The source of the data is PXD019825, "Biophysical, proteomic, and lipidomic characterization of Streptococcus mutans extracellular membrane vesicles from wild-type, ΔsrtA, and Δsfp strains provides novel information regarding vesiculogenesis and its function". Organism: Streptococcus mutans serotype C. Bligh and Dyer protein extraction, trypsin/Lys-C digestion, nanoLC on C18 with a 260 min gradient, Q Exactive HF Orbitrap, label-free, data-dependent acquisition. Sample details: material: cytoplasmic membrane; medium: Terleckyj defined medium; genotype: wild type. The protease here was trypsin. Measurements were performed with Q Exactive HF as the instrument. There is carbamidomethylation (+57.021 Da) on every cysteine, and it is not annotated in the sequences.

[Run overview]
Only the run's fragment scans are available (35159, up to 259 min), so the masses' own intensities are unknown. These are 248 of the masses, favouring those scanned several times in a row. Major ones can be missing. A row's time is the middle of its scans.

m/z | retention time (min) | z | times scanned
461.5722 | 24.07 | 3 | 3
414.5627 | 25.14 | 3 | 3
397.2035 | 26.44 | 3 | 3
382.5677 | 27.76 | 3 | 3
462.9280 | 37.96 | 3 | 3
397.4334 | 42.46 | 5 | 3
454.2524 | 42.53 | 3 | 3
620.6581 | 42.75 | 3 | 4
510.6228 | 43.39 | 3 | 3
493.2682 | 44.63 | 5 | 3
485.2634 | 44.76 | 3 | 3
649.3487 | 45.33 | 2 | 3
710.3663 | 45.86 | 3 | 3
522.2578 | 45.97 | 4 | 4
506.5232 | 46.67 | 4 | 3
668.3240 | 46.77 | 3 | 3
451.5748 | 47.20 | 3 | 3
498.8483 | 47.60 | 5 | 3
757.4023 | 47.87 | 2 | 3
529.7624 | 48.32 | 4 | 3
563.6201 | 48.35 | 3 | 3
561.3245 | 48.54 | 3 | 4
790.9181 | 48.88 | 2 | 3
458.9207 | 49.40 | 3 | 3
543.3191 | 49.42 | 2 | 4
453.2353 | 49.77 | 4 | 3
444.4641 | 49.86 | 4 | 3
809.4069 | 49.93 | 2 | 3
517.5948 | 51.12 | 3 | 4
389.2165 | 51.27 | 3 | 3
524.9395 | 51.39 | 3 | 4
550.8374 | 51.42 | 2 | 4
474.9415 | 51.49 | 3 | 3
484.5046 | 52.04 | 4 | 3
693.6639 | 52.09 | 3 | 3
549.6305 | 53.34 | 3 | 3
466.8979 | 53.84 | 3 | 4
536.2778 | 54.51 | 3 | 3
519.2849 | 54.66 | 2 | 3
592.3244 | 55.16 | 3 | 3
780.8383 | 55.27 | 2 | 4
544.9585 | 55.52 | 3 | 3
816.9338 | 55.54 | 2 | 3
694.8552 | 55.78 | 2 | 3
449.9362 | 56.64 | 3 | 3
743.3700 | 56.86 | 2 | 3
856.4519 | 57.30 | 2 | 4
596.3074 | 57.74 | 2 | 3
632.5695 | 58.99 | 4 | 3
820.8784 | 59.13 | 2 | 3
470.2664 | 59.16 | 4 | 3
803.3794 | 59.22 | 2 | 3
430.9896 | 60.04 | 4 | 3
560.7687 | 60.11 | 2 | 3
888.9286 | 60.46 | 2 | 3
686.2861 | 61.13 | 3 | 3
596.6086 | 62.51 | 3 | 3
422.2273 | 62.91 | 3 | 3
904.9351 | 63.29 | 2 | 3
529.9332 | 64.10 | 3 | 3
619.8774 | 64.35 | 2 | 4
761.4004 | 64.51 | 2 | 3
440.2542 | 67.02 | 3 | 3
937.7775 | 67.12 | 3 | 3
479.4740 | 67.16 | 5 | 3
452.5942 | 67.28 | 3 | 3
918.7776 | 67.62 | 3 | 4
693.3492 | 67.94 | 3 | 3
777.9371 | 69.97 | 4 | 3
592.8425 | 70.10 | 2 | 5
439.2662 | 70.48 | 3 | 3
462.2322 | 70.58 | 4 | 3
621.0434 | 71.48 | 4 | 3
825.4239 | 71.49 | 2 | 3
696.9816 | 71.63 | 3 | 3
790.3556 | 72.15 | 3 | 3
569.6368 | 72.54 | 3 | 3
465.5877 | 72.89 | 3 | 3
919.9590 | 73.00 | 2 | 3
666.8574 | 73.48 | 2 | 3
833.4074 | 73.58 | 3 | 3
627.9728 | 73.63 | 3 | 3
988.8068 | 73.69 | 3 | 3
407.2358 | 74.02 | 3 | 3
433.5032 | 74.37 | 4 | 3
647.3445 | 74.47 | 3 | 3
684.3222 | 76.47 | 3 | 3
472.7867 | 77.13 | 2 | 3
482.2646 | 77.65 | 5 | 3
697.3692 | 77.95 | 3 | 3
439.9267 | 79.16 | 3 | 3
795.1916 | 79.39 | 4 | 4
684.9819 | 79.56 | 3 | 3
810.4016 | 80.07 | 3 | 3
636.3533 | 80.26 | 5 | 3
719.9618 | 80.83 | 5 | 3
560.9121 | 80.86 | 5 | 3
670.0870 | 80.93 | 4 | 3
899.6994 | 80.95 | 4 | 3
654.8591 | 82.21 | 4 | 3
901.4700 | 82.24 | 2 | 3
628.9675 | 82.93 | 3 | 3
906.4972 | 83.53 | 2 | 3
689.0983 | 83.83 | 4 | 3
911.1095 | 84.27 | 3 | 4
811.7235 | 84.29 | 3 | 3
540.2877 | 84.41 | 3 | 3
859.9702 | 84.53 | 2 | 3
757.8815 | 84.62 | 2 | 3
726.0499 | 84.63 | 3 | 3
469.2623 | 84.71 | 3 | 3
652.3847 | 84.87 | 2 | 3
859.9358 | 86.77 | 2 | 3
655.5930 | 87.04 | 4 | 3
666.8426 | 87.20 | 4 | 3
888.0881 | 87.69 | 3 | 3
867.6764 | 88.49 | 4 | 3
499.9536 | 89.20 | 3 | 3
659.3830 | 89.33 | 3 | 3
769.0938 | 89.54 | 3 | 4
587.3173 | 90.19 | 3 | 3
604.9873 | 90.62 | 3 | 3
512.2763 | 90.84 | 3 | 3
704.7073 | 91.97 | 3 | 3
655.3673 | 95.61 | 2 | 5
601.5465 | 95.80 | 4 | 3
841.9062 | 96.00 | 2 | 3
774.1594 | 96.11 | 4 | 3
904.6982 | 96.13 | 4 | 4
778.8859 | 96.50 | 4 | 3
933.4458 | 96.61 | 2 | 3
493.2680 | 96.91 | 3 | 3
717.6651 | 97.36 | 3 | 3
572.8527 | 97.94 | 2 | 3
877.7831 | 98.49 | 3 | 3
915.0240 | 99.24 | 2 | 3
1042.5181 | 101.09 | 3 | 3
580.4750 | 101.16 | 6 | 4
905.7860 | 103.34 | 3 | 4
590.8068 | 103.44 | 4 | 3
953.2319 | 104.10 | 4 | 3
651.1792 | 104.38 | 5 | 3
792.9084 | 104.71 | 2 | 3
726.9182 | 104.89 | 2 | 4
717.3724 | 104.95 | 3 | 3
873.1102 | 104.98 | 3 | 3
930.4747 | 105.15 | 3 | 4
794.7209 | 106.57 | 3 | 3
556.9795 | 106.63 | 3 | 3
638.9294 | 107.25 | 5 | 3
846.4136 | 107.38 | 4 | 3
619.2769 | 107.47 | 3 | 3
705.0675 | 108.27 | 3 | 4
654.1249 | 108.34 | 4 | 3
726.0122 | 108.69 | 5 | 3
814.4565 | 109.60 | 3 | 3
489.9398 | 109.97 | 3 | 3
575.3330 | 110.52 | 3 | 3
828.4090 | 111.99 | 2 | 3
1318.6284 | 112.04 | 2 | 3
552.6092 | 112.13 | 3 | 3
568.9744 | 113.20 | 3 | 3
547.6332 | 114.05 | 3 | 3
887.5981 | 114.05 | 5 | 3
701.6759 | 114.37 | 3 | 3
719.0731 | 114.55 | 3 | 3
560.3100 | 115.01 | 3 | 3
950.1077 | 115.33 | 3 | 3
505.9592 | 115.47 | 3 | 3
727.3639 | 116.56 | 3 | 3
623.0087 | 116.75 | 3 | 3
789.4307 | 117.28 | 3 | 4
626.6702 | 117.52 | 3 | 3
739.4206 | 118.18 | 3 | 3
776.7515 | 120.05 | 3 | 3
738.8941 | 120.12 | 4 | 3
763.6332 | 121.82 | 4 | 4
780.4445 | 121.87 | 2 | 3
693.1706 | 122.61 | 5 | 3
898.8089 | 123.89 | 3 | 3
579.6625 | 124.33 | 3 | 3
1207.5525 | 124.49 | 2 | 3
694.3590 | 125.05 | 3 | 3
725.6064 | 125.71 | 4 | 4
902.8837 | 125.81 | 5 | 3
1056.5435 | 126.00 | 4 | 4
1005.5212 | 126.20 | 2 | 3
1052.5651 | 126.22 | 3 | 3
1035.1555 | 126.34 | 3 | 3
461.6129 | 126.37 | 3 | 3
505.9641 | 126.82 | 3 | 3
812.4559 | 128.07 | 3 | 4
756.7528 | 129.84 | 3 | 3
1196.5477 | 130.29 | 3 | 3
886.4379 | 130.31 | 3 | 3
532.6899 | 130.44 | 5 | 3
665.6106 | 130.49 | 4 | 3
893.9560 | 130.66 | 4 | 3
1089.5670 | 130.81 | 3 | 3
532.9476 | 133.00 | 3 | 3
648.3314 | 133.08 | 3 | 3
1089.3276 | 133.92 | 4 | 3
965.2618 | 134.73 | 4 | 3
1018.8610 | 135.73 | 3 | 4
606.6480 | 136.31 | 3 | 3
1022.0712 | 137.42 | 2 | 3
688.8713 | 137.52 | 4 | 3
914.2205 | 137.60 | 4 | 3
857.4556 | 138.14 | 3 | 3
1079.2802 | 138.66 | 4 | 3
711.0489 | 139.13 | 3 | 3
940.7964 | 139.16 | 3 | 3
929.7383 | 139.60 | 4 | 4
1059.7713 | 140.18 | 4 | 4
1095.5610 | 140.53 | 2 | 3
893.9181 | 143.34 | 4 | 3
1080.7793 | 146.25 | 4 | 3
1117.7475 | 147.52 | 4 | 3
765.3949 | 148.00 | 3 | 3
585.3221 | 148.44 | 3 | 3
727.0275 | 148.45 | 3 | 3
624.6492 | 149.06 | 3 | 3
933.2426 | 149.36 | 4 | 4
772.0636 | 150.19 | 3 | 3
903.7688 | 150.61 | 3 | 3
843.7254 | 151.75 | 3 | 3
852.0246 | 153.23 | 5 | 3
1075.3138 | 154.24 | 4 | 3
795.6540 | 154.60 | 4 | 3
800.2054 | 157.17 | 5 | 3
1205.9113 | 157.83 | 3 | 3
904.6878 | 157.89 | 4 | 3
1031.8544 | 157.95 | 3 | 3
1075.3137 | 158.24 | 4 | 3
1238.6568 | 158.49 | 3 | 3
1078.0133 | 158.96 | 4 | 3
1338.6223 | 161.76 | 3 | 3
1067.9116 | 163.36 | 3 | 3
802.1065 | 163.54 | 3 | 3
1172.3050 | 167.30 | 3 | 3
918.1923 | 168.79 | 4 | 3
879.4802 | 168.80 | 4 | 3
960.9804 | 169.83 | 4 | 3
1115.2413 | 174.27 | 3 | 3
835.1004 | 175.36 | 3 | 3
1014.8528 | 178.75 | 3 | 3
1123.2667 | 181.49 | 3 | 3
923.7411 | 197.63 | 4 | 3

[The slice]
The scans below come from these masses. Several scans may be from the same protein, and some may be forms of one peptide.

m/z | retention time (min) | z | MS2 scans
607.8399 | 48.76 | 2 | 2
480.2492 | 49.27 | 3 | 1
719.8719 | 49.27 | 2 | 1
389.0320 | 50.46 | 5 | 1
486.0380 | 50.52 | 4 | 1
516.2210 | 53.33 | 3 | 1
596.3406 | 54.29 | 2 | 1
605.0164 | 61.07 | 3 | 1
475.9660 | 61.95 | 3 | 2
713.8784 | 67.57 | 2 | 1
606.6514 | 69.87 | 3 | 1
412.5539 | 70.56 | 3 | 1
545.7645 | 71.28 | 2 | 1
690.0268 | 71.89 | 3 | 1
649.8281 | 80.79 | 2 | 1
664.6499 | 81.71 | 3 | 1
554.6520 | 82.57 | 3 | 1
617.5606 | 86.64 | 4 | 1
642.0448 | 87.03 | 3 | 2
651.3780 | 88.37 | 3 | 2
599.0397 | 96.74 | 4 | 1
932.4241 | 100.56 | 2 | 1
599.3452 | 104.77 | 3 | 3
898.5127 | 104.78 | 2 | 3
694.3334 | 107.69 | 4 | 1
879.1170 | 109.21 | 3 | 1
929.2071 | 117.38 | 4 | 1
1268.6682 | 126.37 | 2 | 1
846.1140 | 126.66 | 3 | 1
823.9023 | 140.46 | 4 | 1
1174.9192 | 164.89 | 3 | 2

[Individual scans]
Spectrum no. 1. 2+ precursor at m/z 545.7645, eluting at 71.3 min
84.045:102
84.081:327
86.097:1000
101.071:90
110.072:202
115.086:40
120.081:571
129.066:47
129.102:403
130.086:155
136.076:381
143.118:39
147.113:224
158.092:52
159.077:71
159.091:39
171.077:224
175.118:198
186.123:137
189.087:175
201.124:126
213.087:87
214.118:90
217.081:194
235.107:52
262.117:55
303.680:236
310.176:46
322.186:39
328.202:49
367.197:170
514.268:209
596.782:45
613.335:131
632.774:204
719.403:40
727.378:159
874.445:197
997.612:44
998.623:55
Identified fragments: y1 = 147.113, y2 = 310.176, y3 = 367.197, y4 = 514.268, y5 = 613.335, y6 = 727.378, y7 = 874.445, b2 = 217.081, y1-H2O = 129.102, y1-NH3 = 130.086, a2 = 189.087, Imm-K-NH3 = 84.081, Imm-F = 120.081, Imm-Y = 136.076
Rank 1: TDFNVFGYK
Estimated confidence: confident

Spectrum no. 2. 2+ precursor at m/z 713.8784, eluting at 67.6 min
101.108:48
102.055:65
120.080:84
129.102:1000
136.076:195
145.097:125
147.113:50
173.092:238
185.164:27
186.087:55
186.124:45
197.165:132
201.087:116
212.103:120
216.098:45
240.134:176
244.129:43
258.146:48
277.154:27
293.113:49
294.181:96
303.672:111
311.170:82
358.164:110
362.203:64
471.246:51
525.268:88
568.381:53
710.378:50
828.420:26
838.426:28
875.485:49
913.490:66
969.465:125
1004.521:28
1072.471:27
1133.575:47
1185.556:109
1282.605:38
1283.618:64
Identified fragments: y2 = 294.181, y5(2+) = 358.164, y6 = 828.420, y8 = 1072.471, y9 = 1185.556, b7 = 875.485, b8 = 1004.521, b9 = 1133.575, y2-NH3 = 277.154, a1 = 101.108, internal-ILED = 471.246, Imm-E = 102.055, Imm-F = 120.080, Imm-Y = 136.076
Rank 1: KILEDIYEEKF
Estimated confidence: confident

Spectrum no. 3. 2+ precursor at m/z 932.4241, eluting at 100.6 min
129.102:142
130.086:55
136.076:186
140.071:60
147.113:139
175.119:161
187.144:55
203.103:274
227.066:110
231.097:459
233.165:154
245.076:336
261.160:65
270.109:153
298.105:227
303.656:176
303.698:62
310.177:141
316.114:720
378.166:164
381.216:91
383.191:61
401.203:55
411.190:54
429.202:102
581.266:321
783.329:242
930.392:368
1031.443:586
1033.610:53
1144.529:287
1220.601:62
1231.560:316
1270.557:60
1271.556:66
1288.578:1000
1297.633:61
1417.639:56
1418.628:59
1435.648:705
Identified fragments: y1 = 175.119, y4 = 581.266, y6 = 783.329, y7 = 930.392, y8 = 1031.443, y9 = 1144.529, y10 = 1231.560, y11 = 1288.578, y12 = 1435.648, b2 = 245.076, b3 = 316.114, b4 = 429.202, y11-H2O = 1270.557, y11-NH3 = 1271.556, y12-H2O = 1417.639, y12-NH3 = 1418.628, b2-H2O = 227.066, b3-H2O = 298.105, b4-H2O = 411.190, a4 = 401.203, internal-LF-CO = 233.165, internal-LF = 261.160, Imm-Y = 136.076
Rank 1: EDALFGSLTFSDNYER
Estimated confidence: confident

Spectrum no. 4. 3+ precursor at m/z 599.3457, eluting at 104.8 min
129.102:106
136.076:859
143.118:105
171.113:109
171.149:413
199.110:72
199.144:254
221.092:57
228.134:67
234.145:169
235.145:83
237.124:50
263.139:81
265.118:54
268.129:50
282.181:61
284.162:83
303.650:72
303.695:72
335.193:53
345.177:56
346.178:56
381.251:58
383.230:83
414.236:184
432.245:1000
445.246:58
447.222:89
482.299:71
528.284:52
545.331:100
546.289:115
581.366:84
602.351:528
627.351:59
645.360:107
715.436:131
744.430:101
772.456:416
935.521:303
Identified fragments: y2 = 234.145, y3 = 335.193, y4 = 432.245, y5 = 545.331, y6 = 602.351, y7 = 715.436, y8 = 772.456, y9 = 935.521, b2 = 199.144, y1-H2O = 129.102, y4-H2O = 414.236, b6-H2O = 581.366, b7-H2O = 744.430, a2 = 171.149, internal-GI-CO = 143.118, internal-GI = 171.113, internal-PT = 199.110, internal-YG = 221.092, internal-GIG = 228.134, internal-YV-CO = 235.145, internal-TY-CO = 237.124, internal-YV = 263.139, internal-TY = 265.118, internal-IGLP = 381.251, Imm-Y = 136.076
Rank 1: VVVSLTYVYGIGLPTSK
Estimated confidence: confident

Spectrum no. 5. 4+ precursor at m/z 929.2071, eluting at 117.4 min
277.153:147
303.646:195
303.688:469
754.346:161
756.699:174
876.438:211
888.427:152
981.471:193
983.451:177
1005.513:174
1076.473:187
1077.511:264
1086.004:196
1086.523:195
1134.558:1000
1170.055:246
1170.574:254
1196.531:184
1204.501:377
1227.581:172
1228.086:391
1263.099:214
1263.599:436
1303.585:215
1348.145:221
Identified fragments: y7 = 981.471, y17(2+) = 1086.004, y18(2+) = 1134.558, y18(3+) = 756.699, y19(2+) = 1170.055, y20(2+) = 1227.581, y21(2+) = 1263.099, y23(2+) = 1348.145, b2 = 277.153, y17-NH3(2+) = 1077.511, y20(2+) isotope = 1228.086, y21(2+) isotope = 1263.599
Rank 1: LYEN[Deamidated]GINTLGIADAPYEQLSQGLRDHLTEYYR
Estimated confidence: doubtful
Also possible: LYENGINTLGIADAPYEQLSQ[Deamidated]GLRDHLTEYYR (doubtful)
The site of the modification is ambiguous.

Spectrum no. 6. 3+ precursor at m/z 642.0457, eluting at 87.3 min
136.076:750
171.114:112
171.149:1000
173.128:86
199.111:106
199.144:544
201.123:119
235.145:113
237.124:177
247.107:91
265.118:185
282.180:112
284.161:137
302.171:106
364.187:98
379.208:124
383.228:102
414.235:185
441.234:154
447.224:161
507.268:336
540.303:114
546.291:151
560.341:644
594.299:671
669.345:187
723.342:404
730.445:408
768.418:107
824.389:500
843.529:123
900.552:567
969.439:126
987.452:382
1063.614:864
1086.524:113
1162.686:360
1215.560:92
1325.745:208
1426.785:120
Compared with scan 4, the neutral mass is about 128.10 Da heavier. The peaks in common include scan 4's b2. Shifted by that mass: that scan's y4 to 560.341 (y5 here), y6 to 730.445 (y7 here), y7 to 843.529 (y8 here), y8 to 900.552 (y9 here), y9 to 1063.614 (y10 here).
Identified fragments: y5 = 560.341, y7 = 730.445, y8 = 843.529, y9 = 900.552, y10 = 1063.614, y11 = 1162.686, y12 = 1325.745, y13 = 1426.785, b2 = 199.144, a2 = 171.149, internal-GI = 171.114, internal-SL-CO = 173.128, internal-SL = 201.123, internal-TY-CO = 237.124, internal-TY-H2O = 247.107, internal-TY = 265.118, internal-SLT-H2O = 284.161, internal-SLT = 302.171, internal-TYV = 364.187, internal-PTSK = 414.235, Imm-Y = 136.076
Rank 1: VVVSLTYVYGIGLPTSKK
Estimated confidence: confident
Apparently also in the isolation window: GNPTLEVEVYTESGAFGR, 3+, precursor 642.65. Ions: y3 = 379.208, y5 = 507.268, y6 = 594.299, y7 = 723.342, y8 = 824.389, y9 = 987.452, y10 = 1086.524, y11 = 1215.560

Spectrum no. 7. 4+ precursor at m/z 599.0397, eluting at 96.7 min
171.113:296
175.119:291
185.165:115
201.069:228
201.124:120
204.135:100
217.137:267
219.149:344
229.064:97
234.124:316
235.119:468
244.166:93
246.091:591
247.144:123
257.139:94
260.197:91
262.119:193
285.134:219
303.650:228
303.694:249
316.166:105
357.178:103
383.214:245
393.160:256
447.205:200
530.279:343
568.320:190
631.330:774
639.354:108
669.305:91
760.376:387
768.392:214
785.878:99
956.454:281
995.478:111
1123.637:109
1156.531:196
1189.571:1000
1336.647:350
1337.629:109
Identified fragments: y1 = 175.119, y3 = 383.214, y4 = 530.279, y5 = 631.330, y5(2+) = 316.166, y6 = 760.376, y10 = 1189.571, y11 = 1336.647, y13(2+) = 785.878, b2 = 246.091, b3 = 393.160, b2-NH3 = 229.064, internal-IS = 201.124, internal-FV-CO = 219.149, internal-NF-CO = 234.124, internal-PH = 235.119, internal-FV = 247.144, internal-HF-CO = 257.139, internal-NF = 262.119, internal-HF = 285.134
Rank 1: MNFVMISPHFPANFETFAHR
Estimated confidence: confident
Apparently also in the isolation window: LGADAVIAEGMEAGGHIGK, 3+, precursor 599.30. Ions: b2 = 171.113, y2 = 204.135, b4 = 357.178, y6 = 568.320, y7 = 639.354, y10 = 956.454

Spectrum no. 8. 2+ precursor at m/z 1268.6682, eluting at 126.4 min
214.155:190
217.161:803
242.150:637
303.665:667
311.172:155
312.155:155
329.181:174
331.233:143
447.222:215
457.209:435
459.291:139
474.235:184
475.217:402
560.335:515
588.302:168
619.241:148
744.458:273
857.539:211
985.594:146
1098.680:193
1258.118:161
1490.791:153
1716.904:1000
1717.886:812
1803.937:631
Identified fragments: y3 = 331.233, y4 = 459.291, y5 = 560.335, y7 = 744.458, y8 = 857.539, y9 = 985.594, y10 = 1098.680, y13 = 1490.791, y15 = 1716.904, y16 = 1803.937, b2 = 242.150, b3 = 329.181, b3-H2O = 311.172, b3-NH3 = 312.155, b4-H2O = 474.235, b4-NH3 = 475.217, b5-NH3 = 588.302, a2 = 214.155
Rank 1: QLSYLQSPEYNDLQLALTQLAK
Estimated confidence: confident

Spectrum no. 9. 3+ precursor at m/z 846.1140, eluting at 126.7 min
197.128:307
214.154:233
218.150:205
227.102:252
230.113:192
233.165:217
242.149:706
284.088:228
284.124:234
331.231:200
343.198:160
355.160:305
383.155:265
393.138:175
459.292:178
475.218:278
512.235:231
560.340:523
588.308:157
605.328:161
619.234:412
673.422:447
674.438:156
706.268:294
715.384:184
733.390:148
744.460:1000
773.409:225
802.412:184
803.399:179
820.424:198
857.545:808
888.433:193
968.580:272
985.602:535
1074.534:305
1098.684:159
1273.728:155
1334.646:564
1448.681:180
The same neutral mass as scan 8, in a different charge state and at about the same time. Shared peaks include scan 8's b2, y3, y4, y5, y7, y8, y9 and y10.
Identified fragments: y2 = 218.150, y3 = 331.231, y4 = 459.292, y5 = 560.340, y6 = 673.422, y7 = 744.460, y8 = 857.545, y9 = 985.602, y10 = 1098.684, b2 = 242.149, b5 = 605.328, b6 = 733.390, b7 = 820.424, y9-NH3 = 968.580, b4-NH3 = 475.218, b5-NH3 = 588.308, b7-H2O = 802.412, b7-NH3 = 803.399, a2 = 214.154, internal-PE = 227.102, internal-TQ = 230.113, internal-LTQ = 343.198, internal-YND = 393.138, internal-PEYND = 619.234
Rank 1: QLSYLQSPEYNDLQLALTQLAK
Estimated confidence: confident

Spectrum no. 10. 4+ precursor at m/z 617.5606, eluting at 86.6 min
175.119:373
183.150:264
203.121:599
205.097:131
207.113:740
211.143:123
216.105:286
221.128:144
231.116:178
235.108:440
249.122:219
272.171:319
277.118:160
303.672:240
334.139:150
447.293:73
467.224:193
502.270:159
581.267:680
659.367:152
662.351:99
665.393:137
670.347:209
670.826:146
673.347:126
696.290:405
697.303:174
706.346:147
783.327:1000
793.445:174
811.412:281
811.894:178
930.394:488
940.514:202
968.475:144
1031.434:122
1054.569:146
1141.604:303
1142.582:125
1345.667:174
Compared with scan 3, the neutral mass is about 603.38 Da heavier. The peaks in common include that scan's y1, y4, y6, y7 and y8.
Identified fragments: y1 = 175.119, y3 = 467.224, y4 = 581.267, y5 = 696.290, y6 = 783.327, y7 = 930.394, y8 = 1031.434, b2 = 235.108, b12(2+) = 662.351, a2 = 207.113, internal-FG = 205.097, internal-TF-CO = 221.128, internal-TF = 249.122
Rank 1: SFLKKEDALFGSLTFSDNYER
Estimated confidence: fairly confident

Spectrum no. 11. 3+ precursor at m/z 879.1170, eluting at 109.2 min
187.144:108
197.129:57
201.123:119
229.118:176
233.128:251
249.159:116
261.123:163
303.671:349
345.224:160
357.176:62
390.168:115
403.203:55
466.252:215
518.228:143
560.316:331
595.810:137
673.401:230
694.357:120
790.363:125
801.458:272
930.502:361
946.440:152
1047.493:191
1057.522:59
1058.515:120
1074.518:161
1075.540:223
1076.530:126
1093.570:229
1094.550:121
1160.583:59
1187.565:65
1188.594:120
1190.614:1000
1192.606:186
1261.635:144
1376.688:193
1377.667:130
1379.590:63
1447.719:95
Identified fragments: y3 = 345.224, y5 = 560.316, y6 = 673.401, y7 = 801.458, y8 = 930.502, y9 = 1093.570, y10 = 1190.614, y10(2+) = 595.810, y11 = 1261.635, y12 = 1376.688, y13 = 1447.719, b10 = 1075.540, y9-NH3 = 1076.530, b10-H2O = 1057.522, b10-NH3 = 1058.515, a2 = 249.159, internal-LS = 201.123, internal-PY-CO = 233.128, internal-PY = 261.123, internal-GIAD = 357.176, internal-PYE = 390.168, internal-PYEQ = 518.228
Rank 1: LYENGINTLGIADAPYEQLSQGLR
Estimated confidence: fairly confident
Apparently also in the isolation window: LDYSESLMTHAMVLTGVDLDENGK, 3+, precursor 880.08. Ions: b2 = 229.118, y7 = 790.363, y10 = 1047.493, y11 = 1160.583, b12 = 1379.590

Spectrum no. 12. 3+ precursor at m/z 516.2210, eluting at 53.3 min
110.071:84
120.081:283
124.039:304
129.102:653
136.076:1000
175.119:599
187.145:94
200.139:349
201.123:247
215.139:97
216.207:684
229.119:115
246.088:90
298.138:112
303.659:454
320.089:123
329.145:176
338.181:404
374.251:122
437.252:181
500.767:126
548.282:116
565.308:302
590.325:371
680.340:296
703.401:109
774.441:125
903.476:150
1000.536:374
Identified fragments: y1 = 175.119, y2 = 338.181, y3 = 437.252, y4 = 565.308, y5 = 680.340, b3 = 329.145, y4-NH3 = 548.282, Imm-Y = 136.076
Rank 1: VDNMEDYDQVYR
Estimated confidence: confident
Apparently also in the isolation window: GM[Oxidation]DIIPEAITDAKR, 3+, precursor 515.94. Ions: b3 = 320.089, y3 = 374.251, y5 = 590.325, y7 = 774.441, y9 = 1000.536

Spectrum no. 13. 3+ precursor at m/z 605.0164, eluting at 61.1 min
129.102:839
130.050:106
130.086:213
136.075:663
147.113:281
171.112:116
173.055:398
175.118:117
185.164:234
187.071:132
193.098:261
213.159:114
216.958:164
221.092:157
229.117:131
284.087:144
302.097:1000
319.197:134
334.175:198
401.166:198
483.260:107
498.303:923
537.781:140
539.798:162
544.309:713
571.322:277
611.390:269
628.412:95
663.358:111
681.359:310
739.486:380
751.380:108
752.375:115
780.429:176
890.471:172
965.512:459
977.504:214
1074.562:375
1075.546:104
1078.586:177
Identified fragments: y1 = 147.113, y8 = 890.471, y9 = 977.504, y10 = 1074.562, y10(2+) = 537.781, b4 = 498.303, b5 = 611.390, b6 = 739.486, y1-H2O = 129.102, y1-NH3 = 130.086
Rank 1: RLLDIKPSSNLQGMIK
Estimated confidence: fairly confident

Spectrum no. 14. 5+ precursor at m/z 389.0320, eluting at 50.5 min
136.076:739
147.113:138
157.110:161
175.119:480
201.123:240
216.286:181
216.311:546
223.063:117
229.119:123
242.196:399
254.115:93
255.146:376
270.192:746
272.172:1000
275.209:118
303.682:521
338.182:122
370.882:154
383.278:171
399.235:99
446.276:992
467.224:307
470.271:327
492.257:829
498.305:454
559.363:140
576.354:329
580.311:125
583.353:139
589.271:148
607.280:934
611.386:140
Against scan 13, the neutral mass is about 128.10 Da heavier. Recurring here: scan 13's b4, b5 and y1.
Identified fragments: y1 = 147.113, y2 = 275.209, y5 = 576.354, b2 = 270.192, b3 = 383.278, b4 = 498.305, b5 = 611.386, a2 = 242.196
Rank 1: RLLDIKPSSNLQGMIKK
Estimated confidence: fairly confident

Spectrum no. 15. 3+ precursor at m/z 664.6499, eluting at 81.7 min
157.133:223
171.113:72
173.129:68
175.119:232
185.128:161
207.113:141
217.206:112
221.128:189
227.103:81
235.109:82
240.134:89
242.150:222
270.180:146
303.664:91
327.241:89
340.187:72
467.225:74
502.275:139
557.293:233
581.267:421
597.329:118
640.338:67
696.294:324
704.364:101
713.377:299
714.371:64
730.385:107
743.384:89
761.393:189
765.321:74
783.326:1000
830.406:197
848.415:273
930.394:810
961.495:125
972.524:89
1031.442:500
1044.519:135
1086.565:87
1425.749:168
Relative to scan 3, the neutral mass is about 128.09 Da heavier. The peaks in common include scan 3's y1, y4, y6, y7 and y8. Moved by the same mass: scan 3's b4 to 557.293 (b5 here).
Identified fragments: y1 = 175.119, y3 = 467.225, y4 = 581.267, y5 = 696.294, y6 = 783.326, y7 = 930.394, y8 = 1031.442, b5 = 557.293, b6 = 704.364, b8 = 848.415, b9 = 961.495, y6-H2O = 765.321, b2-H2O = 240.134, b8-H2O = 830.406, internal-AL-CO = 157.133, internal-AL = 185.128, internal-FS-CO = 207.113, internal-FS = 235.109
Rank 1: KEDALFGSLTFSDNYER
Estimated confidence: confident

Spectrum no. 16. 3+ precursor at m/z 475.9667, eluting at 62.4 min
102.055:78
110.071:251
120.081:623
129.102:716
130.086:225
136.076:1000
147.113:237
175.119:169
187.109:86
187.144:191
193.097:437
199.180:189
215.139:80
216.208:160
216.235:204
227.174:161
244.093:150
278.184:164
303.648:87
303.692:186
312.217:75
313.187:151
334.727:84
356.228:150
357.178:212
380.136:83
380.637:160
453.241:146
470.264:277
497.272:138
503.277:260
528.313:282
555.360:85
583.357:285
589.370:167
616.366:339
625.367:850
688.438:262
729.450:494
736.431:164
Identified fragments: y1 = 147.113, y5 = 528.313, y6 = 625.367, y6(2+) = 313.187, b5 = 589.370, b6 = 688.438, y1-H2O = 129.102, y1-NH3 = 130.086, Imm-F = 120.081
Rank 1: TKVIFVIPPVNAK
Estimated confidence: fairly confident

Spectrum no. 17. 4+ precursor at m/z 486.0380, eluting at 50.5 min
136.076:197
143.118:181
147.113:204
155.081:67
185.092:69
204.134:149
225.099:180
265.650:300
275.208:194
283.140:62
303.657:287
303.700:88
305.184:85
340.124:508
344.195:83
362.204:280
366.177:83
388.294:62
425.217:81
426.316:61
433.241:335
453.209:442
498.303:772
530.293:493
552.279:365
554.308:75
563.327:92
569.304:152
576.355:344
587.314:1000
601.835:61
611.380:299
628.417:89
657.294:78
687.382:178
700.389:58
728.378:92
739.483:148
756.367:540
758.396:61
The same neutral mass as scan 14, at another charge and at about the same time. Recurring here: scan 14's b4, b5, y1, y2 and y5.
Identified fragments: y1 = 147.113, y2 = 275.208, y3 = 388.294, y5 = 576.355, y11(2+) = 601.835, b4 = 498.303, b5 = 611.380, b6 = 739.483, y6-NH3 = 687.382, y6-NH3(2+) = 344.195, b10-NH3(2+) = 554.308
Rank 1: RLLDIKPSSNLQGMIKK
Estimated confidence: fairly confident
Apparently also in the isolation window: SHDIVFGIGPAGTGK, 3+, precursor 485.92. Ions: y2 = 204.134, b2 = 225.099, y3 = 305.184, b3 = 340.124, y4 = 362.204, y5 = 433.241, b4 = 453.209, y6 = 530.293, b5 = 552.279, y7 = 587.314, b7 = 756.367

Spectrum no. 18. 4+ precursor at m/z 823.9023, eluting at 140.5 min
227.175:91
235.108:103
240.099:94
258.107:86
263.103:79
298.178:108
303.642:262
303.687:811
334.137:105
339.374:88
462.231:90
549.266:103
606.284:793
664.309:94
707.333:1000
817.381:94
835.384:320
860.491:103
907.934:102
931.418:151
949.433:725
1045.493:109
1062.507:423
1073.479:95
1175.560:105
Identified fragments: y4 = 462.231, y5 = 549.266, y6 = 606.284, y6(2+) = 303.642, y7 = 707.333, y8 = 835.384, y9 = 949.433, y10 = 1062.507, y8-H2O = 817.381, y9-H2O = 931.418, y10-NH3 = 1045.493, internal-LL = 227.175, internal-FS = 235.108, internal-EQ-H2O = 240.099, internal-EQ = 258.107, internal-DF = 263.103, internal-SPI = 298.178, internal-ADF = 334.137
Rank 1: GTSPIAFQQYFSSEQLADFLLNQTGSTADR
Estimated confidence: tentative

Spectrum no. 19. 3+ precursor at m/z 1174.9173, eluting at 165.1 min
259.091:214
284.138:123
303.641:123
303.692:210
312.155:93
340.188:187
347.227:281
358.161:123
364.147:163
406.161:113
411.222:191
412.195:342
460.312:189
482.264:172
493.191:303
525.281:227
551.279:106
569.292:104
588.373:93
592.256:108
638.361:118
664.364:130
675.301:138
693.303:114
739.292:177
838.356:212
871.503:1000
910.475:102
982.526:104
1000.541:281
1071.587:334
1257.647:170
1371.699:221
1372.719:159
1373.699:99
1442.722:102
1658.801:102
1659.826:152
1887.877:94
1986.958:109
Identified fragments: y3 = 347.227, y4 = 460.312, y5 = 588.373, y7 = 871.503, y8 = 1000.541, y9 = 1071.587, y10 = 1257.647, y11 = 1371.699, y12 = 1442.722, y14 = 1658.801, b3 = 364.147, b4 = 493.191, b5 = 592.256, b6 = 693.303, y8-H2O = 982.526, b6-H2O = 675.301, b7-H2O = 838.356, internal-EE = 259.091, internal-PW = 284.138, internal-EEV = 358.161, internal-FEE = 406.161, internal-PELA = 411.222, internal-PWQ = 412.195, internal-PWQI = 525.281, internal-PELAAS = 569.292, internal-PWQIL = 638.361
Rank 1: SFEEVTYPELAASIVEVDTANWAEPWQILSK
Estimated confidence: fairly confident

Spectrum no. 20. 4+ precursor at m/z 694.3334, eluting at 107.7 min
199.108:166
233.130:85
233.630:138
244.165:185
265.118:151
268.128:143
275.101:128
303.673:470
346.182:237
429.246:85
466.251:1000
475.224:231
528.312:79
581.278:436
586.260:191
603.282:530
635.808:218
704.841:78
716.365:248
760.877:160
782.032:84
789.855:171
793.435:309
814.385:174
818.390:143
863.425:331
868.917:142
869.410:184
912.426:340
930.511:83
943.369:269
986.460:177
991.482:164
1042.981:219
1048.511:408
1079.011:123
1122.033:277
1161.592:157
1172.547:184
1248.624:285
Identified fragments: nothing assigned
Rank 1: unidentified

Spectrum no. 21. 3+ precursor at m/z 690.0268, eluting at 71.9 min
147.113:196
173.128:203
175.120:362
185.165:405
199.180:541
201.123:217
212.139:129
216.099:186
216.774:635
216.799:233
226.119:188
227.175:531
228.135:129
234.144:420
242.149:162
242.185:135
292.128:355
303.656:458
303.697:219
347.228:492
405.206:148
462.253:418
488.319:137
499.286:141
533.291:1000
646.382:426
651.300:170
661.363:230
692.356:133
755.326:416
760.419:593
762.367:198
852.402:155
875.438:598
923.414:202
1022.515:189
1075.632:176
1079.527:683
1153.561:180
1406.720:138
Identified fragments: y1 = 147.113, y2 = 234.144, y3 = 347.228, y4 = 462.253, y5 = 533.291, y7 = 760.419, y8 = 875.438, y9 = 1022.515, y10 = 1079.527, b2 = 242.185, b5 = 646.382, internal-LS-CO = 173.128, internal-LS = 201.123, internal-QS = 216.099, internal-NI = 228.135, internal-QL = 242.149, internal-YQ = 292.128
Rank 1: IKYQLQSQGFDNIADLSK
Estimated confidence: confident

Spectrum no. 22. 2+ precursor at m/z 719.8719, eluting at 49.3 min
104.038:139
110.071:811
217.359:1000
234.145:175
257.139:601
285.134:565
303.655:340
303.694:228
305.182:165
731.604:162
Identified fragments: y2 = 234.145, y3 = 305.182, b2 = 285.134, a2 = 257.139, Imm-H = 110.071
Rank 1: HFSYGTLSQIASK
Estimated confidence: fairly confident

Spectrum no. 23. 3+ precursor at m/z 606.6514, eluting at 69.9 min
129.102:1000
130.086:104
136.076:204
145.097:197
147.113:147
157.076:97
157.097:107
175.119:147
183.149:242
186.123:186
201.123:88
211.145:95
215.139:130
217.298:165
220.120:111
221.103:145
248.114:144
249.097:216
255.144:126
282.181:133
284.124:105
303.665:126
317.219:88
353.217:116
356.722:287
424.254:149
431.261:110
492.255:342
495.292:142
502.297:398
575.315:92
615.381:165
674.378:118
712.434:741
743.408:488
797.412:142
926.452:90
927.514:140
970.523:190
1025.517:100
Identified fragments: y1 = 147.113, y3(2+) = 145.097, y5 = 431.261, y6 = 502.297, y7 = 615.381, y8 = 712.434, y8(2+) = 356.722, b2 = 157.097, y1-NH3 = 130.086, y2-NH3 = 201.123, a2 = 129.102, internal-PI-CO = 183.149, internal-PI = 211.145, internal-API = 282.181, internal-APIA = 353.217, internal-PIAAA = 424.254, internal-PIAAAA = 495.292
Rank 1: GVFSNESGLGSAPIAAAAAK
Estimated confidence: fairly confident

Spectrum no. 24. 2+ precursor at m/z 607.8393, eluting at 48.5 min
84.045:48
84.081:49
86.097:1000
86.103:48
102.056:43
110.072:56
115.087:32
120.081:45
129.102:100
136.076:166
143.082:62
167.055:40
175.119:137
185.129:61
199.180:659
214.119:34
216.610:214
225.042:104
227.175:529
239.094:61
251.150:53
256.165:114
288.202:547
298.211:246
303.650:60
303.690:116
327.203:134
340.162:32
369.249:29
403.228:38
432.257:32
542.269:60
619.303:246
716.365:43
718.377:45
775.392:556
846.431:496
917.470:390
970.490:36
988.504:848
Identified fragments: y1 = 175.119, y2 = 288.202, y3 = 403.228, y5 = 619.303, y6 = 718.377, y7 = 775.392, y8 = 846.431, y9 = 917.470, y10 = 988.504, b2 = 227.175, b3 = 298.211, b4 = 369.249, y10-H2O = 970.490, a2 = 199.180, internal-AA-CO = 115.087, internal-AA = 143.082, internal-LA = 185.129, internal-AAA = 214.119, internal-LAA = 256.165, internal-LAAA = 327.203, Imm-E-H2O = 84.045, Imm-L/I = 86.097, Imm-E = 102.056
Rank 1: ILAAAGVSEDIR
Estimated confidence: confident

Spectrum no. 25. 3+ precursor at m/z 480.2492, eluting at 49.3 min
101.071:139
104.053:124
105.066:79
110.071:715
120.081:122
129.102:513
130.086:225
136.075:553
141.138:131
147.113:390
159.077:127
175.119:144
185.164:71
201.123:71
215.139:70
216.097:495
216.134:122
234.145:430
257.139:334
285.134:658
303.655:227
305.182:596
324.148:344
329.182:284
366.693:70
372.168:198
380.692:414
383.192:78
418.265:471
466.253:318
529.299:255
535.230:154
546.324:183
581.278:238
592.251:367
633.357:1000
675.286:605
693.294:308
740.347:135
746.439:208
The same neutral mass as scan 22, at another charge and at about the same time. Shared peaks include that scan's b2, y2 and y3.
Identified fragments: y1 = 147.113, y2 = 234.145, y3 = 305.182, y4 = 418.265, y5 = 546.324, y6 = 633.357, y7 = 746.439, b2 = 285.134, b3 = 372.168, b4 = 535.230, b5 = 592.251, b6 = 693.294, y1-H2O = 129.102, y1-NH3 = 130.086, y2-H2O = 216.134, y4-NH3(2+) = 201.123, y5-NH3 = 529.299, b6-H2O = 675.286, a2 = 257.139, internal-GT = 159.077, internal-TL = 215.139, internal-SQ = 216.097, internal-LSQ = 329.182, Imm-Q = 101.071, Imm-H = 110.071, Imm-F = 120.081, Imm-Y = 136.075
Rank 1: HFSYGTLSQIASK
Estimated confidence: confident

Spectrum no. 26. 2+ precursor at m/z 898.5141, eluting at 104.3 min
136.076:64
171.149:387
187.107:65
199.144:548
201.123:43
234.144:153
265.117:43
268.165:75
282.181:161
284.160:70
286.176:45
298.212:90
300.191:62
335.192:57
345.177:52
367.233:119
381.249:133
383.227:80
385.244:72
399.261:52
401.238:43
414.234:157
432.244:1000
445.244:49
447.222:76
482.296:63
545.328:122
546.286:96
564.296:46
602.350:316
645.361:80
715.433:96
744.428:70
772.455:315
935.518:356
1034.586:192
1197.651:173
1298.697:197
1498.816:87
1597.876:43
Same neutral mass as scan 4, in a different charge state and at about the same time. Recurring here: that scan's y2, y3, y4, y5, y6, y7, y8 and y9.
Identified fragments: y2 = 234.144, y3 = 335.192, y4 = 432.244, y5 = 545.328, y6 = 602.350, y7 = 715.433, y8 = 772.455, y9 = 935.518, y10 = 1034.586, y11 = 1197.651, y12 = 1298.697, y14 = 1498.816, y15 = 1597.876, b2 = 199.144, b3 = 298.212, b4 = 385.244, y4-H2O = 414.234, b4-H2O = 367.233, b7-H2O = 744.428, a2 = 171.149, internal-VS = 187.107, internal-SL = 201.123, internal-TY = 265.117, internal-GLP = 268.165, internal-VSL-H2O = 282.181, internal-VVS = 286.176, internal-VSL = 300.191, internal-IGLP = 381.249, internal-VVSL = 399.261, internal-VSLT = 401.238, Imm-Y = 136.076
Rank 1: VVVSLTYVYGIGLPTSK
Estimated confidence: confident

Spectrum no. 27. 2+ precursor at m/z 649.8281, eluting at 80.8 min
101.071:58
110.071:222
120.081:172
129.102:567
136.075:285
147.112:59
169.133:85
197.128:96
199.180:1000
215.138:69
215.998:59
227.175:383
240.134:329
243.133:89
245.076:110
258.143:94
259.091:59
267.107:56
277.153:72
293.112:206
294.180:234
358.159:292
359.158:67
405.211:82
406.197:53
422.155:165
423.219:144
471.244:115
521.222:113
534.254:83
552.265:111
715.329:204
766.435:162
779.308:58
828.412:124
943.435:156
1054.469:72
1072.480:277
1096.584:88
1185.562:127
Against scan 2, the neutral mass is about 128.10 Da lighter. Shared peaks include that scan's y2, y6, y8 and y9.
Identified fragments: y2 = 294.180, y3 = 423.219, y4 = 552.265, y5 = 715.329, y6 = 828.412, y7 = 943.435, y8 = 1072.480, y9 = 1185.562, b2 = 227.175, b4 = 471.244, y2-NH3 = 277.153, y3-H2O = 405.211, y3-NH3 = 406.197, y4-H2O = 534.254, y8-H2O = 1054.469, a2 = 199.180, internal-LE-CO = 215.138, internal-EK-H2O = 240.134, internal-LE = 243.133, internal-ED = 245.076, internal-EK = 258.143, internal-EE = 259.091, internal-YE = 293.112, internal-LED = 358.159, internal-YEE = 422.155, internal-EDIY = 521.222, Imm-F = 120.081, Imm-Y = 136.075
Rank 1: ILEDIYEEKF
Estimated confidence: confident

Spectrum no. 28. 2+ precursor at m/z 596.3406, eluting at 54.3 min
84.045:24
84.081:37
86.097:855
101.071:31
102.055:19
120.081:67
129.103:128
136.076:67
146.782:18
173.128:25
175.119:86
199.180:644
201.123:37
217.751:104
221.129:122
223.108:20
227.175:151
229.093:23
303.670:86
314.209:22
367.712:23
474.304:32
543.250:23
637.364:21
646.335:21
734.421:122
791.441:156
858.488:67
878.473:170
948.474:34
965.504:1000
Identified fragments: y1 = 175.119, y4 = 474.304, y5 = 637.364, y6 = 734.421, y6(2+) = 367.712, y7 = 791.441, y8 = 878.473, y9 = 965.504, b2 = 227.175, b3 = 314.209, y9-NH3 = 948.474, a2 = 199.180, internal-IS-CO = 173.128, internal-IS = 201.123, Imm-L/I = 86.097, Imm-Y = 136.076
Rank 1: LISSGPYSIVR
Estimated confidence: confident

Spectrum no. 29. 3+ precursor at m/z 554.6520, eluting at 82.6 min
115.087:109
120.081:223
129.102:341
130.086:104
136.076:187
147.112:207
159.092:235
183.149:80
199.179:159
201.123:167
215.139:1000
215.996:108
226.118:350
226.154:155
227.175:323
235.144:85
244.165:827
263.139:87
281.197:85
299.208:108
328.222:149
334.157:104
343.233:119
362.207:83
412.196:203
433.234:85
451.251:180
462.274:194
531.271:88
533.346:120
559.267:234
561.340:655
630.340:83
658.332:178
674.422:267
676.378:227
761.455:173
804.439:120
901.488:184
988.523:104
Identified fragments: y1 = 147.112, y2 = 244.165, y3 = 343.233, y5 = 676.378, y6 = 804.439, y7 = 901.488, y7(2+) = 451.251, y8 = 988.523, b3 = 299.208, b4 = 462.274, b5 = 561.340, b6 = 674.422, b7 = 761.455, y1-H2O = 129.102, y1-NH3 = 130.086, y2-H2O = 226.154, b3-H2O = 281.197, a5 = 533.346, internal-IS = 201.123, internal-PQ = 226.118, internal-VY-CO = 235.144, internal-VY = 263.139, internal-WF = 334.157, internal-VYV = 362.207, internal-PQW = 412.196, internal-PQWF = 559.267, internal-PQWFV = 658.332, Imm-F = 120.081, Imm-Y = 136.076, Imm-W = 159.092
Rank 1: KAVYVISPQWFVPK
Estimated confidence: confident

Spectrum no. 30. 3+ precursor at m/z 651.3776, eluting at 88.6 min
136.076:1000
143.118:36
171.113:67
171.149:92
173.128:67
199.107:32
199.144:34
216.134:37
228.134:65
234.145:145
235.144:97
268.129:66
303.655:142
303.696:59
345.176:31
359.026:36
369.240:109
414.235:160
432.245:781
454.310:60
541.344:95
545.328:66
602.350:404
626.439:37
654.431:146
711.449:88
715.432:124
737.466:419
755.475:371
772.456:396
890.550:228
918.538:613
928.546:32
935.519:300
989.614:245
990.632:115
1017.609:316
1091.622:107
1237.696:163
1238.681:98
Relative to scan 4, the neutral mass is about 156.10 Da heavier. The peaks in common include that scan's y2, y4, y5, y6, y7, y8 and y9.
Identified fragments: y2 = 234.145, y4 = 432.245, y5 = 545.328, y6 = 602.350, y7 = 715.432, y8 = 772.456, y9 = 935.519, b4 = 454.310, b5 = 541.344, b6 = 654.431, b7 = 755.475, b8 = 918.538, b9 = 1017.609, b11 = 1237.696, y2-H2O = 216.134, y4-H2O = 414.235, b7-H2O = 737.466, b7-H2O(2+) = 369.240, a8 = 890.550, a9 = 989.614, internal-GI-CO = 143.118, internal-GI = 171.113, internal-VV-CO = 171.149, internal-PT = 199.107, internal-VV = 199.144, internal-GIG = 228.134, Imm-Y = 136.076
Rank 1: RVVVSLTYVYGIGLPTSK
Estimated confidence: confident

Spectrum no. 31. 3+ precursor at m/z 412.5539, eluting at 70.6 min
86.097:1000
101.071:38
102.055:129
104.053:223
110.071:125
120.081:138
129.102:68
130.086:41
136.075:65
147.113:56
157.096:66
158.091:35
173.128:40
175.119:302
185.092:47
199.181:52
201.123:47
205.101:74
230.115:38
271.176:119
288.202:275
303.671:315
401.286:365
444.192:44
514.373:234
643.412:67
Identified fragments: y1 = 175.119, y2 = 288.202, y3 = 401.286, y4 = 514.373, y5 = 643.412, y1-NH3 = 158.091, y2-NH3 = 271.176, b4-H2O = 444.192, a2 = 205.101, internal-QT = 230.115, Imm-L/I = 86.097, Imm-Q = 101.071, Imm-E = 102.055, Imm-M = 104.053
Rank 1: TMQTMEIILR
Estimated confidence: confident

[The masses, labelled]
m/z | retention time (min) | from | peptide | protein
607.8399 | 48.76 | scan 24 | ILAAAGVSEDIR | rpsM
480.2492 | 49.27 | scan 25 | HFSYGTLSQIASK | dlt4
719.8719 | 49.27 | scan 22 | HFSYGTLSQIASK | dlt4
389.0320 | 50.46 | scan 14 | RLLDIKPSSNLQGMIKK | dlt4
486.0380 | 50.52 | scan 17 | RLLDIKPSSNLQGMIKK | dlt4
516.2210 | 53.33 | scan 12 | VDNMEDYDQVYR | ATP-grasp domain-containing protein (Q8DTL4)
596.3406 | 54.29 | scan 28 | LISSGPYSIVR | Isoprenylcysteine carboxylmethyltransferase family protein (A0AAX1K0X8)
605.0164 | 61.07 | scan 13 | RLLDIKPSSNLQGMIK | dlt4
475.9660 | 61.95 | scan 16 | TKVIFVIPPVNAK | dlt4
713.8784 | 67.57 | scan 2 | KILEDIYEEKF | Histidine phosphatase family protein (A0A0A8K891)
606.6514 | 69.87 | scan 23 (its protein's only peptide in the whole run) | GVFSNESGLGSAPIAAAAAK | Sodium:alanine symporter family protein (A0AAX1K3N9) (rests on one peptide)
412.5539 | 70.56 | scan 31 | TMQTMEIILR | Histidine phosphatase family protein (A0A0A8K891)
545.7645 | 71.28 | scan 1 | TDFNVFGYK | ATP-grasp domain-containing protein (Q8DTL4)
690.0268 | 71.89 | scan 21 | IKYQLQSQGFDNIADLSK | dlt4
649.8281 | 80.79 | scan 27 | ILEDIYEEKF | Histidine phosphatase family protein (A0A0A8K891)
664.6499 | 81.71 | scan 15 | KEDALFGSLTFSDNYER | dlt4
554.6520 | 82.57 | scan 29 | KAVYVISPQWFVPK | dlt4
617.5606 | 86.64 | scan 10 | SFLKKEDALFGSLTFSDNYER | dlt4
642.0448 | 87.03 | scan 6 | VVVSLTYVYGIGLPTSKK | rpsM
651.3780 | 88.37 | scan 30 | RVVVSLTYVYGIGLPTSK | rpsM
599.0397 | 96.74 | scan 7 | MNFVMISPHFPANFETFAHR | ATP-grasp domain-containing protein (Q8DTL4)
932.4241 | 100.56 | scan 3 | EDALFGSLTFSDNYER | dlt4
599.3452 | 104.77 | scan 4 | VVVSLTYVYGIGLPTSK | rpsM
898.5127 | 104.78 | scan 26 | VVVSLTYVYGIGLPTSK | rpsM
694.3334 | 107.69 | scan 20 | unknown | -
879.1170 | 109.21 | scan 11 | LYENGINTLGIADAPYEQLSQGLR | a variant or close relative of ATP-grasp domain-containing protein (Q8DTL4)
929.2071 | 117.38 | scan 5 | LYEN[Deamidated]GINTLGIADAPYEQLSQGLRDHLTEYYR (only a guess) | a variant or close relative of ATP-grasp domain-containing protein (Q8DTL4), if the peptide is right
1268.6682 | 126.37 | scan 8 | QLSYLQSPEYNDLQLALTQLAK | dlt4
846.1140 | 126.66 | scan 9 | QLSYLQSPEYNDLQLALTQLAK | dlt4
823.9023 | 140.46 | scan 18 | GTSPIAFQQYFSSEQLADFLLNQTGSTADR (uncertain) | dlt4, if the peptide is right
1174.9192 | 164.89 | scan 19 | SFEEVTYPELAASIVEVDTANWAEPWQILSK | Histidine phosphatase family protein (A0A0A8K891)

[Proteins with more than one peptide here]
- Scans 1, 7, 11 and 12: 4 peptides of ATP-grasp domain-containing protein (SMU_1321c, Q8DTL4) or of its close relatives. Scan 5 may belong here too.
- Scans 2, 19, 27 and 31: 4 peptides of Histidine phosphatase family protein (IGS65_008010, A0A0A8K891). These scans cover residues 63-72, 119-149 and 226-236 of its 236 residues.
- Scans 3, 8, 9, 10, 13, 14, 15, 16, 17, 21, 22, 25 and 29: 10 peptides of Protein DltD (dlt4, Q7BU39). These scans cover residues 125-138, 173-189, 209-229, 241-253, 288-309, 312-324 and 343-360 of its 421 residues. Scan 18 may belong here too.
- Scans 4, 6, 24, 26 and 30: 4 peptides of Small ribosomal subunit protein uS13 (rpsM, Q8DS35). These scans cover residues 14-44 of its 121 residues.